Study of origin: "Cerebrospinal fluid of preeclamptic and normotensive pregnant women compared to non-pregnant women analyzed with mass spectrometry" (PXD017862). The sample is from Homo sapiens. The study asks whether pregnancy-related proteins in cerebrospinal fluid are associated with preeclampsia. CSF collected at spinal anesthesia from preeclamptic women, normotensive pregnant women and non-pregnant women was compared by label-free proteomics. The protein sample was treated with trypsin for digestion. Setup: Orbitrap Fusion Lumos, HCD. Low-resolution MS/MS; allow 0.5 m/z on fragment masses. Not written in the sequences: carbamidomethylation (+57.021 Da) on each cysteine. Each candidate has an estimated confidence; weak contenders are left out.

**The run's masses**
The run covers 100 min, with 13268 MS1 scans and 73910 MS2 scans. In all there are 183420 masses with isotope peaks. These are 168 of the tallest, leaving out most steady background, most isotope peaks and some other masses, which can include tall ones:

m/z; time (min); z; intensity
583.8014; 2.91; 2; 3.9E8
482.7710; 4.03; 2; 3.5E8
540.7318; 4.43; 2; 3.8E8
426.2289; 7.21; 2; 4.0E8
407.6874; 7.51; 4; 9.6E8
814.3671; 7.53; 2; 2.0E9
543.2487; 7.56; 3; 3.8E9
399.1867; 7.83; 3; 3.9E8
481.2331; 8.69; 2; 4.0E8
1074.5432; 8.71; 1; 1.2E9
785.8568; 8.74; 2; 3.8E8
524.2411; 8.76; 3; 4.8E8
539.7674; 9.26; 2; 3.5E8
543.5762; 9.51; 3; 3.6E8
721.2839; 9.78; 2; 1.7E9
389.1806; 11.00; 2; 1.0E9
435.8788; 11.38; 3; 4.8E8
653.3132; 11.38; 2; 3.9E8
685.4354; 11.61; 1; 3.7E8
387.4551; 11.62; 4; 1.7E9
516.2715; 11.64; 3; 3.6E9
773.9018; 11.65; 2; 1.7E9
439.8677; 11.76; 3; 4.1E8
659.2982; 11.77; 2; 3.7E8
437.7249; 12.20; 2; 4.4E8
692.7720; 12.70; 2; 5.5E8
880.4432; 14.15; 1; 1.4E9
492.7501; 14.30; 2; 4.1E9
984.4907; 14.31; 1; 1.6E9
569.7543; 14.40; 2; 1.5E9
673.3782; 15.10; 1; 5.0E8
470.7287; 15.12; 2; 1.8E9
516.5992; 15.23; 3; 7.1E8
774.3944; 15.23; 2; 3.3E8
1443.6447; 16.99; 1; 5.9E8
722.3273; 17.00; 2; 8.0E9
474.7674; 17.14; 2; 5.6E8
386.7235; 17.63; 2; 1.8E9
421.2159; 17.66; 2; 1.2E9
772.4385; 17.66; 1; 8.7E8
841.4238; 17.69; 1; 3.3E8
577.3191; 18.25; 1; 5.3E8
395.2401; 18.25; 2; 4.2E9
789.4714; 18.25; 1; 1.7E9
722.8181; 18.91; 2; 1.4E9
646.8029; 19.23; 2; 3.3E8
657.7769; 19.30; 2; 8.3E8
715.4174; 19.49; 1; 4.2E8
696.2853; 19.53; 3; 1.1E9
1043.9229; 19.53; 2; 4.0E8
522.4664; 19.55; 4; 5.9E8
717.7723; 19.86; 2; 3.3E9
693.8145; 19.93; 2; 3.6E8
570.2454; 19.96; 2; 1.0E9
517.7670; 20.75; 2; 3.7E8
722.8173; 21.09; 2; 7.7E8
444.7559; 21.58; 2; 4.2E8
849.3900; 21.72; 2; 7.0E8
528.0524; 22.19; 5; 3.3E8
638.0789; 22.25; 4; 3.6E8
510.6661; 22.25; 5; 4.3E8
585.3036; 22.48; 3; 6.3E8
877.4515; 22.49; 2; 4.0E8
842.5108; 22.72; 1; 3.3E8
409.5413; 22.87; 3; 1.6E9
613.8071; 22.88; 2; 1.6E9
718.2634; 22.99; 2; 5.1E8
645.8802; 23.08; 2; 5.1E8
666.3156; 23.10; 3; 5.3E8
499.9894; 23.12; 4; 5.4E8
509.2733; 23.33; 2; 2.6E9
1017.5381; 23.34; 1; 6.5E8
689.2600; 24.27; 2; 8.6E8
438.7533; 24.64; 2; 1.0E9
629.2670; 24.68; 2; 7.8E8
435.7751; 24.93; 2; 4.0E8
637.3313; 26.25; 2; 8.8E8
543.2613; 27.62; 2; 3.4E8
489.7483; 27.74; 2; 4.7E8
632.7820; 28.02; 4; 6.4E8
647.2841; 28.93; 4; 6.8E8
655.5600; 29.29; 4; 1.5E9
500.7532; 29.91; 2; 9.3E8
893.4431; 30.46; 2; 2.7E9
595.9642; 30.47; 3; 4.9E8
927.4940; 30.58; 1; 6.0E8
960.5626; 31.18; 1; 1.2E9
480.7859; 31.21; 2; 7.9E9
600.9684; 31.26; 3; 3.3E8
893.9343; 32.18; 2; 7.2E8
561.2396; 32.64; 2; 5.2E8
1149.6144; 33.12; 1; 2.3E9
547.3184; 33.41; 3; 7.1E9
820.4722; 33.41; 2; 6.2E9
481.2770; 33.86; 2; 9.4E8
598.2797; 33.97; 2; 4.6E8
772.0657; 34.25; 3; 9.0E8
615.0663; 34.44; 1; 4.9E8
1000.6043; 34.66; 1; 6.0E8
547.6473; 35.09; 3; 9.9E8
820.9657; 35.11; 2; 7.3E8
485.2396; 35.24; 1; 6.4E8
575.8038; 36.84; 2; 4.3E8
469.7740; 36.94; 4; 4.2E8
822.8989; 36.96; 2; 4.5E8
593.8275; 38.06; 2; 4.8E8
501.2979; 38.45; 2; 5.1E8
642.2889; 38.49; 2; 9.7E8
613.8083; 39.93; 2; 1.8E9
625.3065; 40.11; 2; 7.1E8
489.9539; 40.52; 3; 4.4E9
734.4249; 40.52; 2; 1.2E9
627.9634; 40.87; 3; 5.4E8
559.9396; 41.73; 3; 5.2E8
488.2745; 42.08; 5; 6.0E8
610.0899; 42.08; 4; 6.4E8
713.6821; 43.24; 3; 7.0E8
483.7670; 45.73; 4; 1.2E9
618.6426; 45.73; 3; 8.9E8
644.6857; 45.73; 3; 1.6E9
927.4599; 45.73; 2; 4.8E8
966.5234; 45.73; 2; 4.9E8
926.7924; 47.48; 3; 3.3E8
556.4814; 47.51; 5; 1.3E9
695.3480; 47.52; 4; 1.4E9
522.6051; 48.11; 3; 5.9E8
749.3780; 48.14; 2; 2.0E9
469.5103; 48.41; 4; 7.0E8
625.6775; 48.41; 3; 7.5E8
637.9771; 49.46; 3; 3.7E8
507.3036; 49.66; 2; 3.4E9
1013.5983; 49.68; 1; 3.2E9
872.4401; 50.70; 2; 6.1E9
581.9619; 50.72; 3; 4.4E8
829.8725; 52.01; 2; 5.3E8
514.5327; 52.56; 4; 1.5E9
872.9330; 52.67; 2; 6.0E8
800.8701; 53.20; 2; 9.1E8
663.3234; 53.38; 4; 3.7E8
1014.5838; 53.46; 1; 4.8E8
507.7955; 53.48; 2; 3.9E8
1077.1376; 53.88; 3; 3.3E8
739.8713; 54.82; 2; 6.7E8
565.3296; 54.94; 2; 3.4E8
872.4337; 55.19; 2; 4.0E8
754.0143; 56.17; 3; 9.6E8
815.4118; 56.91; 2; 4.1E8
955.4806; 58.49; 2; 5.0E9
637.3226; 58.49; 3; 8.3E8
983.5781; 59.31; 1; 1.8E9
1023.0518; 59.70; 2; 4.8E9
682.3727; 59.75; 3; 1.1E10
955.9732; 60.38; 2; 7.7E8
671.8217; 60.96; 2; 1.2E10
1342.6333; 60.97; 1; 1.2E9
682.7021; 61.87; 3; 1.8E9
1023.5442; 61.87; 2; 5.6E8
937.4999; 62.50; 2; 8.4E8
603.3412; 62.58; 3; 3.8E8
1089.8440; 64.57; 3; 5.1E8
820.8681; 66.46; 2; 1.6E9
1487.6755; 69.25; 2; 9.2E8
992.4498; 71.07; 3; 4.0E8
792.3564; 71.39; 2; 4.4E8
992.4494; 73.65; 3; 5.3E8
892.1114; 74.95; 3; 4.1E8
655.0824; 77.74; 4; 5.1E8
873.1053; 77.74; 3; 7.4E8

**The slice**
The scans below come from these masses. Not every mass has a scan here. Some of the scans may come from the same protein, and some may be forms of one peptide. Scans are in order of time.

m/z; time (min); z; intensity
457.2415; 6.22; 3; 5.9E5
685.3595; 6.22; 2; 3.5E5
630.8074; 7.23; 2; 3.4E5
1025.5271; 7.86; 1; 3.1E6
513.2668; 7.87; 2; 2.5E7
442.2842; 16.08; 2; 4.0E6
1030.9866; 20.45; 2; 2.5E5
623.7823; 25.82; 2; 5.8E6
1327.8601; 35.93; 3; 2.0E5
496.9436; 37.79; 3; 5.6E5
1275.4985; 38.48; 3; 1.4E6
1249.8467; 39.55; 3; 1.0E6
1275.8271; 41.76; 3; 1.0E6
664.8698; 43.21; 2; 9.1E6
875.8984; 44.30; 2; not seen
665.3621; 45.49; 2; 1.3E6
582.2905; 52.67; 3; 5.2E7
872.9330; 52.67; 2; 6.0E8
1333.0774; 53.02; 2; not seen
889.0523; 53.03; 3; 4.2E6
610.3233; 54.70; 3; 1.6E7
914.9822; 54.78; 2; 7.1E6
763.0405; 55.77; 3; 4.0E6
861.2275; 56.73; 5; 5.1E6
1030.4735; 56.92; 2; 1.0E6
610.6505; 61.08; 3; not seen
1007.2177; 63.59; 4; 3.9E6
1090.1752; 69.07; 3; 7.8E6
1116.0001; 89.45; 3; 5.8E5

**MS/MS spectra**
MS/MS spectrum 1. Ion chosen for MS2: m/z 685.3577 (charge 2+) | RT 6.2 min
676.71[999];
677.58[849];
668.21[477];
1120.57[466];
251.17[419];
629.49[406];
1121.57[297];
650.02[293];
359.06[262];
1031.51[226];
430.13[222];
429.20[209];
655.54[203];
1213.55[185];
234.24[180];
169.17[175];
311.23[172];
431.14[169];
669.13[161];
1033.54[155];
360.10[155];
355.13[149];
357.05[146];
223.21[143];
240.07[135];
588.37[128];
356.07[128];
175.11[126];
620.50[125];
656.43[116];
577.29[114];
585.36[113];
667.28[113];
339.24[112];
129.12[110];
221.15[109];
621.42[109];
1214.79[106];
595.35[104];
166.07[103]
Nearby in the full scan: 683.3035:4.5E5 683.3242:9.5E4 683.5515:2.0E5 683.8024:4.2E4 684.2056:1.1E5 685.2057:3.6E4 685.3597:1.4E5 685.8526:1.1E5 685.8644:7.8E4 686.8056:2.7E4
Explained peaks: 234.24 y2 +SK, 588.37 y5 +PKE, 1031.51 y9, 650.02 y12(2+) +PAV, 169.17 b2 +AP, 240.07 b3 +A, 339.24 b4 +V, 668.21 b7 +AEE, 129.12 y1-H2O, 311.23 a4, 676.71 precursor-H2O(2+), 669.13 b7 iso1
Rank 1: APAVAEENPKESK [90%]
Protein: Insulin-like growth factor-binding protein 6 (IGFBP6, P24592)

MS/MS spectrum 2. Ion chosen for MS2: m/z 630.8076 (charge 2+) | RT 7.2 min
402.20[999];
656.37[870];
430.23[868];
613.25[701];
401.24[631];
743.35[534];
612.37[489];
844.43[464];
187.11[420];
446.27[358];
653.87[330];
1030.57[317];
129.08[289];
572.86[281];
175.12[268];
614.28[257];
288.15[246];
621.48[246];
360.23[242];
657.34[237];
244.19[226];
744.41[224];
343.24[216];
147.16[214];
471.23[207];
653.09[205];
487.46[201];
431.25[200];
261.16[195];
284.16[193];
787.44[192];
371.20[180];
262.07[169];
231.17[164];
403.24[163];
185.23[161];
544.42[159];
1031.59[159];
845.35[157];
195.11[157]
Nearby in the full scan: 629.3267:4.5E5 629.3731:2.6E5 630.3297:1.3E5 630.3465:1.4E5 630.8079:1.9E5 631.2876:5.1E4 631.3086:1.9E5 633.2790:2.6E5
Explained peaks: 147.16 y1 +K, 261.16 y2 +N, 360.23 y3 +V, 656.37 y6 +PAQ, 743.35 y7 +S, 844.43 y8 +T, 487.46 y9(2+) +E, 1030.57 y10 +G, 231.17 b2 +ET, 288.15 b3 +G, 129.08 y1-H2O, 244.19 y2-NH3, 343.24 y3-NH3, 471.23 y4-NH3, 657.34 y6 iso1, 744.41 y7 iso1, 845.35 y8 iso1, 1031.59 y10 iso1
Rank 1: ETGETSPAQVNK [99%]
Protein: Neurocan core protein (NCAN, O14594)

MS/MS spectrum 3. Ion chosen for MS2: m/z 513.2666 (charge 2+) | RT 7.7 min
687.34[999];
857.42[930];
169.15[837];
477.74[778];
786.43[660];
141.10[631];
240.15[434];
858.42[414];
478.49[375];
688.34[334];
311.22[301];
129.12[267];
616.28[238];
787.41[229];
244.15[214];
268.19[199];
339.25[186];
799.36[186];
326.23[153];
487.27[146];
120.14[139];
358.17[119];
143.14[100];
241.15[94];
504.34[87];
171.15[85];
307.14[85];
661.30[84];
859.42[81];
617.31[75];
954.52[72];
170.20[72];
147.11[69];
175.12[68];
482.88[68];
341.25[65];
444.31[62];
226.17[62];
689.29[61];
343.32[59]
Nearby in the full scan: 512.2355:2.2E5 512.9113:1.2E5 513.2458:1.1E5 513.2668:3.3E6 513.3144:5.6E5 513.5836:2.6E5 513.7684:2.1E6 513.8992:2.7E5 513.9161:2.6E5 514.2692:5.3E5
Relative to scan 1, this peptide measures about 344.18 Da lighter. Recurring here: that scan's b2, b3 and b4. Moved by the same mass, divided by the ion's charge: that scan's y5 to 244.15 (y2 here), y9 to 687.34 (y6 here), y12(2+) to 477.74 (y9(2+) here).
Explained peaks: 147.11 y1 +K, 244.15 y2 +P, 358.17 y3 +N, 487.27 y4 +E, 616.28 y5 +E, 687.34 y6 +A, 786.43 y7 +V, 857.42 y8 +A, 954.52 y9 +P, 477.74 y9(2+), 169.15 b2 +AP, 240.15 b3 +A, 339.25 b4 +V, 129.12 y1-H2O, 226.17 y2-H2O, 341.25 y3-NH3, 141.10 a2, 311.22 a4, 504.34 precursor-H2O(2+), 617.31 y5 iso1, 688.34 y6 iso1, 787.41 y7 iso1, 858.42 y8 iso1
Rank 1: APAVAEENPK [99%]
Protein: Insulin-like growth factor-binding protein 6 (IGFBP6, P24592)

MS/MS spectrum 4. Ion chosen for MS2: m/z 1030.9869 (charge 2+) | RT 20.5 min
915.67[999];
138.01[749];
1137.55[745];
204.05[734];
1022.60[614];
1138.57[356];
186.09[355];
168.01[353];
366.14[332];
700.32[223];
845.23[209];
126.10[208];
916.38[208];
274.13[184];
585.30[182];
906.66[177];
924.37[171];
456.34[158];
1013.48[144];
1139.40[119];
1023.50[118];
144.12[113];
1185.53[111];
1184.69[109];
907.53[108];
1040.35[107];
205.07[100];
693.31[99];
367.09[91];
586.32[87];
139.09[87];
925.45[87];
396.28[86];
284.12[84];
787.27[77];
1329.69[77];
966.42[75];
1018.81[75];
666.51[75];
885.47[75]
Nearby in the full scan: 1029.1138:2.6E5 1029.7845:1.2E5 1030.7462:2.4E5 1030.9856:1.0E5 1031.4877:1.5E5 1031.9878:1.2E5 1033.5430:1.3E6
Explained peaks: 456.34 y4, 585.30 y5 +E, 700.32 y6 +D, 1137.55 y10, 915.67 y16(2+), 787.27 b7, 924.37 b8 +H, 906.66 y16-H2O(2+), 204.05 a2, 586.32 y5 iso1, 1138.57 y10 iso1
Rank 1: CAPGLQCHPPKDDEAPLR [90%]
Protein: Insulin-like growth factor-binding protein 6 (IGFBP6, P24592)

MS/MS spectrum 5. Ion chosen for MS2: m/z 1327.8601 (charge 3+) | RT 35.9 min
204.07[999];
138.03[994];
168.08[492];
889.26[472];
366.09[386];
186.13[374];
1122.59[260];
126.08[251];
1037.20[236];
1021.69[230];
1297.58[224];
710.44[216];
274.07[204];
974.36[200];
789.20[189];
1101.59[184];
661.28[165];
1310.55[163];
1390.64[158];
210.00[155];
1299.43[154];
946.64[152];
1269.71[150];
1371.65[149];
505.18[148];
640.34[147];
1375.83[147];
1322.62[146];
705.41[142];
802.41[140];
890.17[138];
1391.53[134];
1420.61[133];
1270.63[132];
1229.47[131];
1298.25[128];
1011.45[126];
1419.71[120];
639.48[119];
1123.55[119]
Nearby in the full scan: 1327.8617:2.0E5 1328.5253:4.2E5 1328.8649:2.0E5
Explained peaks: no assignments
Rank 1: unknown

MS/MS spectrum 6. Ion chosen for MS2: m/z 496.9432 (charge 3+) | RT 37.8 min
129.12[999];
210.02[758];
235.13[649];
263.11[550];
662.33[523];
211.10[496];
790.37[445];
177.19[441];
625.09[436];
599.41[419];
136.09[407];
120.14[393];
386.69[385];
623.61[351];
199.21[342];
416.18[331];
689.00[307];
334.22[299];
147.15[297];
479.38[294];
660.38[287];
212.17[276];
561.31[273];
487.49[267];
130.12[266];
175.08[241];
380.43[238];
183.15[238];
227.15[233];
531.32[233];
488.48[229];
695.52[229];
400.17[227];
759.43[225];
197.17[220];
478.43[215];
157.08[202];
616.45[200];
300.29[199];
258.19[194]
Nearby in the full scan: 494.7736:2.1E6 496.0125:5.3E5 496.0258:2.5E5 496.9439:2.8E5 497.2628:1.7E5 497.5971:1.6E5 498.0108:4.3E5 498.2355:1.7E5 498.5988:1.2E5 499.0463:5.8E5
Explained peaks: 175.08 y1 +R, 561.31 y5, 660.38 y6 +V, 759.43 y7 +V, 380.43 y7(2+), 623.61 y11(2+), 416.18 y11(3+), 695.52 y13(2+) +GS, 157.08 b2 +VG, 400.17 y3-NH3, 129.12 a2, 120.14 imm. F
Rank 1: VGSPFELVVSGNKR [90%]

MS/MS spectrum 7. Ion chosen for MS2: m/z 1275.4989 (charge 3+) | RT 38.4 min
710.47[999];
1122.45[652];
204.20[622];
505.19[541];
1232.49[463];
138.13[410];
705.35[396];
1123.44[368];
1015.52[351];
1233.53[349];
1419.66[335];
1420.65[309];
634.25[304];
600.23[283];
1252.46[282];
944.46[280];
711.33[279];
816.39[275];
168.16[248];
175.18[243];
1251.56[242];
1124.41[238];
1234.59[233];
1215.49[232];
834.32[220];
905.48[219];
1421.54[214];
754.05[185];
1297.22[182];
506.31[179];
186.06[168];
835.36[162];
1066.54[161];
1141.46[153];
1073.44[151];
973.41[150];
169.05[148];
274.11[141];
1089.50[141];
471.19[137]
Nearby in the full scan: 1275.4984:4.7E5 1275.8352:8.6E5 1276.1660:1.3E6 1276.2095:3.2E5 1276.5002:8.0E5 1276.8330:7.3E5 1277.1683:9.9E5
Explained peaks: 175.18 y1 +R, 505.19 y4 +GCL, 634.25 y5 +E, 705.35 y6 +A, 834.32 y7 +E, 905.48 y8 +A, 1122.45 y10 +GC, 1251.56 y11 +E, 1419.66 y13 +PA, 710.47 y13(2+), 754.05 y14(2+) +S, 1297.22 y25(2+), 816.39 b8, 944.46 b9 +Q, 1015.52 b10 +A, 1232.49 b12 +GC, 1252.46 b25(2+), 1215.49 b12-NH3, 506.31 y4 iso1, 1123.44 y10 iso1, 1233.53 b12 iso1, 1420.65 y13 iso1
Rank 1: CPGCGQGVQAGCPGGCVEEEDGGSPAEGCAEAEGCLR [90%]
Protein: Insulin-like growth factor-binding protein 6 (IGFBP6, P24592)

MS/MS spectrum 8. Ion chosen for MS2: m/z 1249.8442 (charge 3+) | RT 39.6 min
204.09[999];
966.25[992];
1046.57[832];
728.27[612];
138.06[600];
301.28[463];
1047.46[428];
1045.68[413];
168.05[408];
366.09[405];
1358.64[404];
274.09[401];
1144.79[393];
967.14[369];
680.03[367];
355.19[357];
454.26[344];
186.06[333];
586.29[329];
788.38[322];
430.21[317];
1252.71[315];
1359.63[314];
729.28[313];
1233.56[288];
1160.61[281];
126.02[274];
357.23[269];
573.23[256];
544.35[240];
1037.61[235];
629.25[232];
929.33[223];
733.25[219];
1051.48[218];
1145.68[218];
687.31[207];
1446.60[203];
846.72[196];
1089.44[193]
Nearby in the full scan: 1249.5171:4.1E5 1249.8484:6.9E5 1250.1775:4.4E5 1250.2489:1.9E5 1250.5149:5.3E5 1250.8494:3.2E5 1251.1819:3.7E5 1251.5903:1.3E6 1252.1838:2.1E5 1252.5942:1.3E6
Explained peaks: 301.28 y3 +GPK, 430.21 y4 +E, 586.29 y6 +GV, 687.31 y7 +T, 788.38 y8 +T, 1160.61 y11 +DQE, 1358.64 y13 +PT, 680.03 y13(2+), 966.25 y19(2+), 629.25 b6, 728.27 b7 +V, 1045.68 y10 or y20(2+), 729.28 b7 iso1, 1359.63 y13 iso1
Rank 1: NCPGAEVPEGECCPVCPDGSESPTDQETTGVEGPK as its M+1 isotope [70%]; or NCPGAEVPEGECCPVCPDGSESPTDQ[Deamidated]ETTGVEGPK [10%]
The 1 Da shift has two readings: isotope or deamidation.
Protein: Collagen alpha-1(I) chain (COL1A1, P02452), if the peptide is right

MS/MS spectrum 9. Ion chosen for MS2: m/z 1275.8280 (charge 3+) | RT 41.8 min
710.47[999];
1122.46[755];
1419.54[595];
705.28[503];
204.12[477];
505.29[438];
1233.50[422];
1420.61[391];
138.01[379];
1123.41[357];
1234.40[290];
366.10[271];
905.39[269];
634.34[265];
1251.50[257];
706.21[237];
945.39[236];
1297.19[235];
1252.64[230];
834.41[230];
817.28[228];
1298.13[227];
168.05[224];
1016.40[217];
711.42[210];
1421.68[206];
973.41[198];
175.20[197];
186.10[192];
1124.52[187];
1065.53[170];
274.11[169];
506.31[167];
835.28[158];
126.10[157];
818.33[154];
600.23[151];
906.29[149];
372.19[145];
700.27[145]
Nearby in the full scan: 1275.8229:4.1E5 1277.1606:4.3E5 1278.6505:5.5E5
Relative to scan 7, this peptide measures about 0.99 Da heavier. Recurring here: that scan's y6, y7, y8, y10, y11, y13, y13(2+) and y25(2+).
Explained peaks: 175.20 y1 +R, 505.29 y4 +GCL, 634.34 y5 +E, 705.28 y6 +A, 834.41 y7 +E, 905.39 y8 +A, 1065.53 y9 +C, 1122.46 y10 +G, 1251.50 y11 +E, 1419.54 y13 +PA, 710.47 y13(2+), 1297.19 y25(2+), 817.28 b8, 945.39 b9 +Q, 1016.40 b10 +A, 1233.50 b12 +GC, 700.27 b7-H2O, 506.31 y4 iso1, 706.21 y6 iso1, 818.33 b8 iso1, 835.28 y7 iso1, 906.29 y8 iso1, 1123.41 y10 iso1, 1234.40 b12 iso1, 1420.61 y13 iso1
Rank 1: CPGCGQ[Deamidated]GVQAGCPGGCVEEEDGGSPAEGCAEAEGCLR [70%]; or CPGCGQGVQ[Deamidated]AGCPGGCVEEEDGGSPAEGCAEAEGCLR [10%]
The site of the modification is ambiguous.
Protein: Insulin-like growth factor-binding protein 6 (IGFBP6, P24592), if the peptide is right

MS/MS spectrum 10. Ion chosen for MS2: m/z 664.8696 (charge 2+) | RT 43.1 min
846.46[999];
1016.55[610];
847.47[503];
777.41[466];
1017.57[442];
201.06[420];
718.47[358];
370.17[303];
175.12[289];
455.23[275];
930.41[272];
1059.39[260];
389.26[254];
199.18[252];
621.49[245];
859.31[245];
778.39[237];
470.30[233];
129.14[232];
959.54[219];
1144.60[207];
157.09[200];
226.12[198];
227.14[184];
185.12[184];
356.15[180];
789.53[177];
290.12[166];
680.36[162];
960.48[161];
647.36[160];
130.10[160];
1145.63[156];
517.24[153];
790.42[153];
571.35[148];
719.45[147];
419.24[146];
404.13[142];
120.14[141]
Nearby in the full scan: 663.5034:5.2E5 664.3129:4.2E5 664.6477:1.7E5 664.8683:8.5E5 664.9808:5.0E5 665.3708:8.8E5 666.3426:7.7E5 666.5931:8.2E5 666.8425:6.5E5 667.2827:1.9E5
Explained peaks: 175.12 y1 +R, 470.30 y4 +PVV, 571.35 y5 +T, 718.47 y6 +F, 789.53 y7 +A, 846.46 y8 +G, 959.54 y9 +L, 1016.55 y10 +G, 1144.60 y11 +Q, 621.49 y12(2+) +P, 185.12 b2 +SP, 370.17 b4 +QG, 859.31 b9, 356.15 y3-NH3, 455.23 a5, 157.09 a2 or y1-H2O, 120.14 imm. F, 719.45 y6 iso1, 847.47 y8 iso1, 960.48 y9 iso1, 1017.57 y10 iso1, 1145.63 y11 iso1
Rank 1: SPQGLGAFTPVVR [99%]
Protein: Receptor-type tyrosine-protein phosphatase S (PTPRS, Q13332)

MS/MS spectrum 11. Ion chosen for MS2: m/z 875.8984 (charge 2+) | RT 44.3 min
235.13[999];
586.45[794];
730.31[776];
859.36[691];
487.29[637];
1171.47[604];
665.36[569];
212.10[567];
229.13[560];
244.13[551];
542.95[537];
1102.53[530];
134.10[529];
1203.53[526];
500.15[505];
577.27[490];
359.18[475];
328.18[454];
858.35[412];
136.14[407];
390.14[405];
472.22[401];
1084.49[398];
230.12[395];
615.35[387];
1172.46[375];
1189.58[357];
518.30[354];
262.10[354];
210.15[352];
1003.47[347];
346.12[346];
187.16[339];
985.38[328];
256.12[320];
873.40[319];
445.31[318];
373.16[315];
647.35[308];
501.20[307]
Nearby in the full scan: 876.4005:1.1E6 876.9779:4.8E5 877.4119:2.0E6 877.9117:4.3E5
Explained peaks: 134.10 y1 +D, 235.13 y2 +T, 1003.47 b9, 1102.53 b10 +V, 1189.58 b11 +S, 136.14 imm. Y
Rank 1: SPHWGSTYSVSVVETD [90%]
Protein: Prostaglandin-H2 D-isomerase (PTGDS, P41222)

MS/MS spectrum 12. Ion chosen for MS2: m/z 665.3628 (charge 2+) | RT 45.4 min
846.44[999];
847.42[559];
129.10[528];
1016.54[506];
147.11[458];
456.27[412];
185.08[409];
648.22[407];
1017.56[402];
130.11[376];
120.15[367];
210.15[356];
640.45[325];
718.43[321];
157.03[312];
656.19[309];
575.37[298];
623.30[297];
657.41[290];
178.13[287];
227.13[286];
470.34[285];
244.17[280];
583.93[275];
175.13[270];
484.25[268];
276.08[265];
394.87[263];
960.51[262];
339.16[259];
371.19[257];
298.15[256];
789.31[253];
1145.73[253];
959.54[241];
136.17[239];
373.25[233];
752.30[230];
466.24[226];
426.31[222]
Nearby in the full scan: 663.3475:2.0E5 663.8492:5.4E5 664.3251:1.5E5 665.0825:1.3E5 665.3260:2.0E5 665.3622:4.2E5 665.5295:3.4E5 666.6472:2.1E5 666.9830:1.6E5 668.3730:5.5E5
Relative to scan 10, the neutral mass is about 0.99 Da heavier. Shared peaks include that scan's b2, y1, y4, y6, y7, y8, y9 and y10.
Explained peaks: 175.13 y1 +R, 373.25 y3 +VV, 470.34 y4 +P, 718.43 y6 +FT, 789.31 y7 +A, 846.44 y8 +G, 959.54 y9 +L, 1016.54 y10 +G, 1145.73 y11 +Q[Deamidated], 185.08 b2 +SP, 371.19 b4 +Q[Deamidated]G, 484.25 b5 +L, 466.24 b5-H2O, 456.27 a5, 157.03 a2 or y1-H2O, 656.19 precursor-H2O(2+), 120.15 imm. F, 847.42 y8 iso1, 1017.56 y10 iso1
Rank 1: SPQ[Deamidated]GLGAFTPVVR [98%]
Protein: Receptor-type tyrosine-protein phosphatase S (PTPRS, Q13332)

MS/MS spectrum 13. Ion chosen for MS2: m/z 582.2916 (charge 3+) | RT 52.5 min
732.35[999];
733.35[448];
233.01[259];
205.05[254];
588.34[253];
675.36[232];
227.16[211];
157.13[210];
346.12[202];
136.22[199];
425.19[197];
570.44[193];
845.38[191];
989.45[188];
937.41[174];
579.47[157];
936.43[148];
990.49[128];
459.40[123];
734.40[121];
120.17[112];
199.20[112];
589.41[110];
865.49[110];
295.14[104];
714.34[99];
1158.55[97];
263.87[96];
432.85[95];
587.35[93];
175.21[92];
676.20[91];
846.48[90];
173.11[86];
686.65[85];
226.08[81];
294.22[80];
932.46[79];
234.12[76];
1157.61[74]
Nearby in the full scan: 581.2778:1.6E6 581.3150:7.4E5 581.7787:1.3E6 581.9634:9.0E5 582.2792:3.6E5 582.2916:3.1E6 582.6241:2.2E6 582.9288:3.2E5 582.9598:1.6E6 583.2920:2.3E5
Explained peaks: 175.21 y1 +R, 425.19 y3 +SY, 675.36 y5 +SY, 732.35 y6 +G, 845.38 y7 +L, 932.46 y8 +S, 989.45 y9 +G, 233.01 b2 +TM, 346.12 b3 +L, 459.40 b4 +L, 157.13 y1-H2O, 714.34 y6-H2O, 205.05 a2, 570.44 b12-H2O(2+) or y11-H2O(2+), 579.47 y11(2+) or b12(2+), 588.34 b5 or y4, 136.22 imm. Y, 676.20 y5 iso1, 733.35 y6 iso1, 846.48 y7 iso1, 990.49 y9 iso1
Rank 1: TMLLQ[Deamidated]PAGSLGSYSYR [85%]
Protein: Prostaglandin-H2 D-isomerase (PTGDS, P41222)

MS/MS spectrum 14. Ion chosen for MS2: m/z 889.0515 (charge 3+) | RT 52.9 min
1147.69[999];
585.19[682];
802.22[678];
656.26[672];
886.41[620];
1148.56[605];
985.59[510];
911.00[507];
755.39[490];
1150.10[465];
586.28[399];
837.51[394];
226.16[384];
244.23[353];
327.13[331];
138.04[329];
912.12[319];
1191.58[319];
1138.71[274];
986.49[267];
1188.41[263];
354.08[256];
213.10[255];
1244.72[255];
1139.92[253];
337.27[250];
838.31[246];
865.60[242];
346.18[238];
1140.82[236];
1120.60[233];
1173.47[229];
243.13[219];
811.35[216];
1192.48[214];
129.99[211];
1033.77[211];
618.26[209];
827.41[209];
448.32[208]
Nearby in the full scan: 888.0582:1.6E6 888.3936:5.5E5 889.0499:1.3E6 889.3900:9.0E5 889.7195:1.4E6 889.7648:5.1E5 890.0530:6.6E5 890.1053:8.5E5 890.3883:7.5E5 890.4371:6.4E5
Explained peaks: 448.32 y4, 585.19 y5 +H, 656.26 y6 +A, 755.39 y7 +V, 886.41 y8 +M, 985.59 y9 +V, 1244.72 y11 +CV, 802.22 y15(2+), 837.51 y16(2+) +A, 911.00 y17(2+) +F, 1147.69 y21(2+), 244.23 b2 +EN, 1120.60 b10, 1138.71 y21-H2O(2+), 354.08 b3-H2O, 827.41 b7-H2O, 986.49 y9 iso1
Rank 1: ENQPDNFFAGGEDCVVMVAHESGR [99%]
Protein: Neurocan core protein (NCAN, O14594)

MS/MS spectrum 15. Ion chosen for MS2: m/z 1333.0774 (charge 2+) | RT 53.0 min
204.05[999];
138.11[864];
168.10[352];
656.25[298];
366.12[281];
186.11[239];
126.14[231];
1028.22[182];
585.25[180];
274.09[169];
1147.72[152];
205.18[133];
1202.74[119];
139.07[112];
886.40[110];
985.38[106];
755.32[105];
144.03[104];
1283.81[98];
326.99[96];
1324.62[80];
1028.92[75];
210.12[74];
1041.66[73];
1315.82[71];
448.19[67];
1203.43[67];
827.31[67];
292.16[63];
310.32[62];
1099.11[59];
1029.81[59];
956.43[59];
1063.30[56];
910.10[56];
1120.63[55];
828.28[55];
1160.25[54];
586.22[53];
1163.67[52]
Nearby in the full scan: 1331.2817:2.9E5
The same neutral mass as scan 14, in a different charge state and at about the same time. The peaks in common include that scan's y4, y5, y6, y7, y8, y9 and y21(2+).
Explained peaks: 448.19 y4, 585.25 y5 +H, 656.25 y6 +A, 755.32 y7 +V, 886.40 y8 +M, 985.38 y9 +V, 1041.66 y19(2+), 1099.11 y20(2+) +D, 1147.72 y21(2+) +P, 1063.30 b9, 1202.74 y22-H2O(2+), 827.31 b7-H2O, 586.22 y5 iso1
Rank 1: ENQPDNFFAGGEDCVVMVAHESGR [90%]
Protein: Neurocan core protein (NCAN, O14594)

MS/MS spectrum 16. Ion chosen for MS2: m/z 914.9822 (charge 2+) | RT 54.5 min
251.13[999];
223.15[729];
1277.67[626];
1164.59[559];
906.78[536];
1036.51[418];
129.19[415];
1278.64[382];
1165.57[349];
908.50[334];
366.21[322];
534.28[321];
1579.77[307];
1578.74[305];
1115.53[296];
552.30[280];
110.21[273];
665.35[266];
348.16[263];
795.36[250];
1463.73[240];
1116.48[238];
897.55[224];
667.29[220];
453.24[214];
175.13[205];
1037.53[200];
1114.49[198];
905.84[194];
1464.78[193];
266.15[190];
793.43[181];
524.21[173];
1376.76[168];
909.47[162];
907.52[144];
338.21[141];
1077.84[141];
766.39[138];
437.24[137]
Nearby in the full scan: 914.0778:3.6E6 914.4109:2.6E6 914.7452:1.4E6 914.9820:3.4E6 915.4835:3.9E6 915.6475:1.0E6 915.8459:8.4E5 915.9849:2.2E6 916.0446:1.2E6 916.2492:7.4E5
Explained peaks: 175.13 y1 +R, 437.24 y3 +VY, 667.29 y5 +TE, 795.36 y6 +Q, 908.50 y7 +L, 1036.51 y8 +Q, 1164.59 y9 +Q, 1277.67 y10 +L, 1376.76 y11 +V, 1463.73 y12 +S, 1578.74 y13 +D, 251.13 b2 +HL, 366.21 b3 +D, 453.24 b4 +S, 552.30 b5 +V, 665.35 b6 +L, 793.43 b7 +Q, 348.16 b3-H2O, 534.28 b5-H2O, 223.15 a2, 524.21 a5, 338.21 y2 or a3, 905.84 precursor-H2O(2+), 906.78 precursor-NH3(2+), 909.47 y7 iso1, 1037.53 y8 iso1, 1165.57 y9 iso1, 1278.64 y10 iso1, 1464.78 y12 iso1, 1579.77 y13 iso1
Rank 1: HLDSVLQQLQTEVYR [99%]
Protein: Insulin-like growth factor-binding protein 6 (IGFBP6, P24592)

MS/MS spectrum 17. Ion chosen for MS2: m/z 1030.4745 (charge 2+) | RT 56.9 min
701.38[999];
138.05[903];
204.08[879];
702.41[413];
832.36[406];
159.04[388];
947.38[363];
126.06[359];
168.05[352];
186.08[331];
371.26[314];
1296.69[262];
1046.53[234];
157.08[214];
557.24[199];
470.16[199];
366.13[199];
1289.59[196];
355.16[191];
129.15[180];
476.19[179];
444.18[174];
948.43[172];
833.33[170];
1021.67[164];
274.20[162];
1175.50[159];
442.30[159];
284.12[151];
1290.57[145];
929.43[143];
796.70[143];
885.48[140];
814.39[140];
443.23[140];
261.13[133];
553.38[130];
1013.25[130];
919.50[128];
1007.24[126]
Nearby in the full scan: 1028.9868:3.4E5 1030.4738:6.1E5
Explained peaks: 204.08 y2 +GK, 261.13 y3 +G, 476.19 y6 +GSA, 701.38 y9 +PGA, 832.36 y10 +M, 947.38 y11 +D, 1046.53 y12 +V, 1175.50 y13 +E, 1289.59 y14 +N, 371.26 b3 +SPW, 442.30 b4 +A, 557.24 b5 +D, 885.48 b8 +LTN, 129.15 y1-H2O, 186.08 y2-H2O, 814.39 y10-H2O, 157.08 a2, 929.43 y11-H2O or y19-H2O(2+), 1021.67 precursor-H2O(2+), 159.04 imm. W, 702.41 y9 iso1, 833.33 y10 iso1, 948.43 y11 iso1, 1290.57 y14 iso1
Rank 1: SPWADLTNEVDMPGAGSAGGK [99%]
Protein: Neurocan core protein (NCAN, O14594)

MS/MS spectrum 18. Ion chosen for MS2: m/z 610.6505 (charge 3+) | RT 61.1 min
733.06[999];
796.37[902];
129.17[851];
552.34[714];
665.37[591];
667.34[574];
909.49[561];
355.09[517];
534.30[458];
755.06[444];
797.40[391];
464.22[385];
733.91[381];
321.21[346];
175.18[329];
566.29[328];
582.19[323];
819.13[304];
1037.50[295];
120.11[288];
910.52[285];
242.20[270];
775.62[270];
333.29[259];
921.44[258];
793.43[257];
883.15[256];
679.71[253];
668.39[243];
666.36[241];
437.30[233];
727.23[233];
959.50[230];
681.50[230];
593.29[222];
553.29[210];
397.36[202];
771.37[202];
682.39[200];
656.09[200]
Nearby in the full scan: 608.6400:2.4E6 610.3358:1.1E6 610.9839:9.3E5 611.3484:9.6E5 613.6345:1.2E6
Against scan 16, this peptide measures about 0.98 Da heavier. The peaks in common include scan 16's b5, b6, b7, y1, y3 and y5.
Explained peaks: 175.18 y1 +R, 437.30 y3 +VY, 566.29 y4 +E, 667.34 y5 +T, 796.37 y6 +Q[Deamidated], 909.49 y7 +L, 1037.50 y8 +Q, 733.06 y12(2+), 552.34 b5, 665.37 b6 +L, 333.29 b6(2+), 793.43 b7 +Q, 397.36 b7(2+), 921.44 b8 +Q, 582.19 b10(2+) +LQ[Deamidated], 534.30 b5-H2O, 553.29 b5 iso1, 666.36 b6 iso1, 668.39 y5 iso1, 797.40 y6 iso1, 910.52 y7 iso1
Rank 1: HLDSVLQQLQ[Deamidated]TEVYR [99%]
Protein: Insulin-like growth factor-binding protein 6 (IGFBP6, P24592)

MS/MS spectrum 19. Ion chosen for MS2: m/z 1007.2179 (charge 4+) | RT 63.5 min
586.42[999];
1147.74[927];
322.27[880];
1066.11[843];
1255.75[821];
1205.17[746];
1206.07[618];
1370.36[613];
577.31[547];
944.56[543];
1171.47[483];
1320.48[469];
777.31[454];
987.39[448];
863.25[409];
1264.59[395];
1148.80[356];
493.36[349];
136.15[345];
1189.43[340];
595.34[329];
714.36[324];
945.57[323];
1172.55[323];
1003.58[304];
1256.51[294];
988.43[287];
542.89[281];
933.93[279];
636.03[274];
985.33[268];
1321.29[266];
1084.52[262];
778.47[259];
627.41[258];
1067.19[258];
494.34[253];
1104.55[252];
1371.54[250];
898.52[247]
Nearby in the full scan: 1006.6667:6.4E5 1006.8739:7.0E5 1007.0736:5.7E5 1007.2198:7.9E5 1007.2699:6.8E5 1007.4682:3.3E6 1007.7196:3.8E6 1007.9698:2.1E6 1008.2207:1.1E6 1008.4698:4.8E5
Explained peaks: 322.27 y2 +FR, 777.31 y7, 1264.59 y12, 714.36 y13(2+) +Y, 863.25 y16(2+) +ALL, 944.56 y17(2+) +Y, 1066.11 y19(2+) +DQ, 1147.74 y20(2+) +Y, 1205.17 y21(2+) +D, 1255.75 y22(2+) +T, 1320.48 y23(2+) +E, 1003.58 b9, 1189.43 b11 +VS, 595.34 b11(2+), 898.52 b8-H2O, 985.33 b9-H2O, 1084.52 b10-H2O, 542.89 b10-H2O(2+), 1171.47 b11-H2O, 636.03 b12-H2O(2+), 136.15 imm. Y, 778.47 y7 iso1, 1172.55 b11-H2O iso1
Rank 1: SPHWGSTYSVSVVETDYDQYALLYSQGSKGPGEDFR [90%]
Protein: Prostaglandin-H2 D-isomerase (PTGDS, P41222)

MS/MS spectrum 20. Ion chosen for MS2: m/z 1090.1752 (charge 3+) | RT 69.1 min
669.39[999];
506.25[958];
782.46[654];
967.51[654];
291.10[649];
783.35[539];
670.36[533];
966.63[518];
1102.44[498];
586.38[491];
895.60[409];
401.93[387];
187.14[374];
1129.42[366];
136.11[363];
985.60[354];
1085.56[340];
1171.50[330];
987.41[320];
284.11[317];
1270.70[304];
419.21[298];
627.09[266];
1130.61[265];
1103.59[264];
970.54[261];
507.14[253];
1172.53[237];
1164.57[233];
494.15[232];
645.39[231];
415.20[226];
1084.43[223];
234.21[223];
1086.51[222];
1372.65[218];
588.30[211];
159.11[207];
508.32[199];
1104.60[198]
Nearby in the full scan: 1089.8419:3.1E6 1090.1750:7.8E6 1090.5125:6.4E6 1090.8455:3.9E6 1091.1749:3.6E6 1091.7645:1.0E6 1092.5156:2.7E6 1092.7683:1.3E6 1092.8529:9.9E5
Explained peaks: 234.21 y2 +SK, 291.10 y3 +G, 419.21 y4 +Q, 506.25 y5 +S, 669.39 y6 +Y, 782.46 y7 +L, 895.60 y8 +L, 966.63 y9 +A, 1129.42 y10 +Y, 1372.65 y12 +DQ, 1102.44 b10, 1084.43 b10-H2O, 1171.50 b11-H2O, 136.11 imm. Y, 159.11 imm. W, 507.14 y5 iso1, 670.36 y6 iso1, 1103.59 b10 iso1, 1130.61 y10 iso1, 1172.53 b11-H2O iso1
Rank 1: SPHWGSTYSVSVVETDYDQYALLYSQGSK as its M+1 isotope [90%]
Protein: Prostaglandin-H2 D-isomerase (PTGDS, P41222)

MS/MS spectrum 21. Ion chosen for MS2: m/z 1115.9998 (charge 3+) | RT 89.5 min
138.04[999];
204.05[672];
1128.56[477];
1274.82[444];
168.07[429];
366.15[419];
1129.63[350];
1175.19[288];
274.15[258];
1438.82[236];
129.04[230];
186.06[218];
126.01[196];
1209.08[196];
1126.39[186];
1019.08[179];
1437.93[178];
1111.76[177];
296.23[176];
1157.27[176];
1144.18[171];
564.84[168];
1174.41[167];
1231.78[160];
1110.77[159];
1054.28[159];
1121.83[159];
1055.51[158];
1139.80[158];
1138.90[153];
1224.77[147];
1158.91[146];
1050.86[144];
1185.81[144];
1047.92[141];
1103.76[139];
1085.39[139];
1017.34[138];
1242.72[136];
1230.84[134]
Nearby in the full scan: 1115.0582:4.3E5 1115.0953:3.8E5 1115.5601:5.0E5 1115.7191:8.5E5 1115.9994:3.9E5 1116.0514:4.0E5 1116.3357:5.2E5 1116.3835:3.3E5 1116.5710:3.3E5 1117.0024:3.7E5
Explained peaks: 1128.56 y10, 564.84 y10(2+), 1437.93 y13 +PVL, 1017.34 y18(2+), 1138.90 y20(2+) +EN, 1174.41 y21(2+) +A, 1230.84 y22(2+) +L, 129.04 y1-H2O, 1110.77 y10-H2O, 1111.76 y10-NH3, 1224.77 y11-NH3, 296.23 b3-H2O, 1129.63 y10 iso1
Rank 1: LSLLEELSLAENQLLKLPVLPPKLTLFNAK as its M+1 isotope [70%]; or LSLLEELSLAENQLLKLPVLPPKLTLFN[Deamidated]AK [10%]
The 1 Da shift has two readings: isotope or deamidation.
Protein: Mimecan (OGN, P20774), if the peptide is right

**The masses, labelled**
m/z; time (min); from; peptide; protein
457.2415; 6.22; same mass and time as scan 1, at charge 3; APAVAEENPKESK; IGFBP6
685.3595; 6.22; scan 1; APAVAEENPKESK; IGFBP6
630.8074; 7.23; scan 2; ETGETSPAQVNK; NCAN
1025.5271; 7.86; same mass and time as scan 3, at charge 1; APAVAEENPK; IGFBP6
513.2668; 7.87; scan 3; APAVAEENPK; IGFBP6
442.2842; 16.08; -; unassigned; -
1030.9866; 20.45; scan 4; CAPGLQCHPPKDDEAPLR; IGFBP6
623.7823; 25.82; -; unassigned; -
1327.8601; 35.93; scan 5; unassigned; -
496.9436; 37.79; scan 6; VGSPFELVVSGNKR; -
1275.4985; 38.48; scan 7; CPGCGQGVQAGCPGGCVEEEDGGSPAEGCAEAEGCLR; IGFBP6
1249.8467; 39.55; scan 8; NCPGAEVPEGECCPVCPDGSESPTDQETTGVEGPK as its M+1 isotope (uncertain); COL1A1, if the peptide is right
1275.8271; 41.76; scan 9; CPGCGQ[Deamidated]GVQAGCPGGCVEEEDGGSPAEGCAEAEGCLR (uncertain); IGFBP6, if the peptide is right
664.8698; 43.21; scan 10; SPQGLGAFTPVVR; PTPRS
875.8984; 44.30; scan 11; SPHWGSTYSVSVVETD; PTGDS
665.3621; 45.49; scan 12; SPQ[Deamidated]GLGAFTPVVR; PTPRS
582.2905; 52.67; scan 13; TMLLQ[Deamidated]PAGSLGSYSYR; PTGDS
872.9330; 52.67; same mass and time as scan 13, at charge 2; TMLLQ[Deamidated]PAGSLGSYSYR; PTGDS
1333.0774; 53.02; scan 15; ENQPDNFFAGGEDCVVMVAHESGR; NCAN
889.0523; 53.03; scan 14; ENQPDNFFAGGEDCVVMVAHESGR; NCAN
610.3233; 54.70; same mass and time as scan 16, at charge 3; HLDSVLQQLQTEVYR; IGFBP6
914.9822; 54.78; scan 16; HLDSVLQQLQTEVYR; IGFBP6
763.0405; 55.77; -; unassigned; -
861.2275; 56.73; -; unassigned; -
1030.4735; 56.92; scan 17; SPWADLTNEVDMPGAGSAGGK; NCAN
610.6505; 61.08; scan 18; HLDSVLQQLQ[Deamidated]TEVYR; IGFBP6
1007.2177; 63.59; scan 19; SPHWGSTYSVSVVETDYDQYALLYSQGSKGPGEDFR; PTGDS
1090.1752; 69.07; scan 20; SPHWGSTYSVSVVETDYDQYALLYSQGSK as its M+1 isotope; PTGDS
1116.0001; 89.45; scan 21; LSLLEELSLAENQLLKLPVLPPKLTLFNAK as its M+1 isotope (uncertain); OGN, if the peptide is right

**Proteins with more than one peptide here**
- Scans 1, 3, 4, 7, 16 and 18: 5 peptides of Insulin-like growth factor-binding protein 6 (IGFBP6, P24592). These scans cover residues 29-65, 78-95, 109-121 and 166-180 of its 240 residues. Scan 9 may belong here too.
- Scans 2, 14, 15 and 17: 3 peptides of Neurocan core protein (NCAN, O14594). These scans cover residues 539-559, 707-718 and 1171-1194 of its 1321 residues.
- Scans 11, 13, 19 and 20: 4 peptides of Prostaglandin-H2 D-isomerase (PTGDS, P41222). These scans cover residues 93-144 of its 190 residues.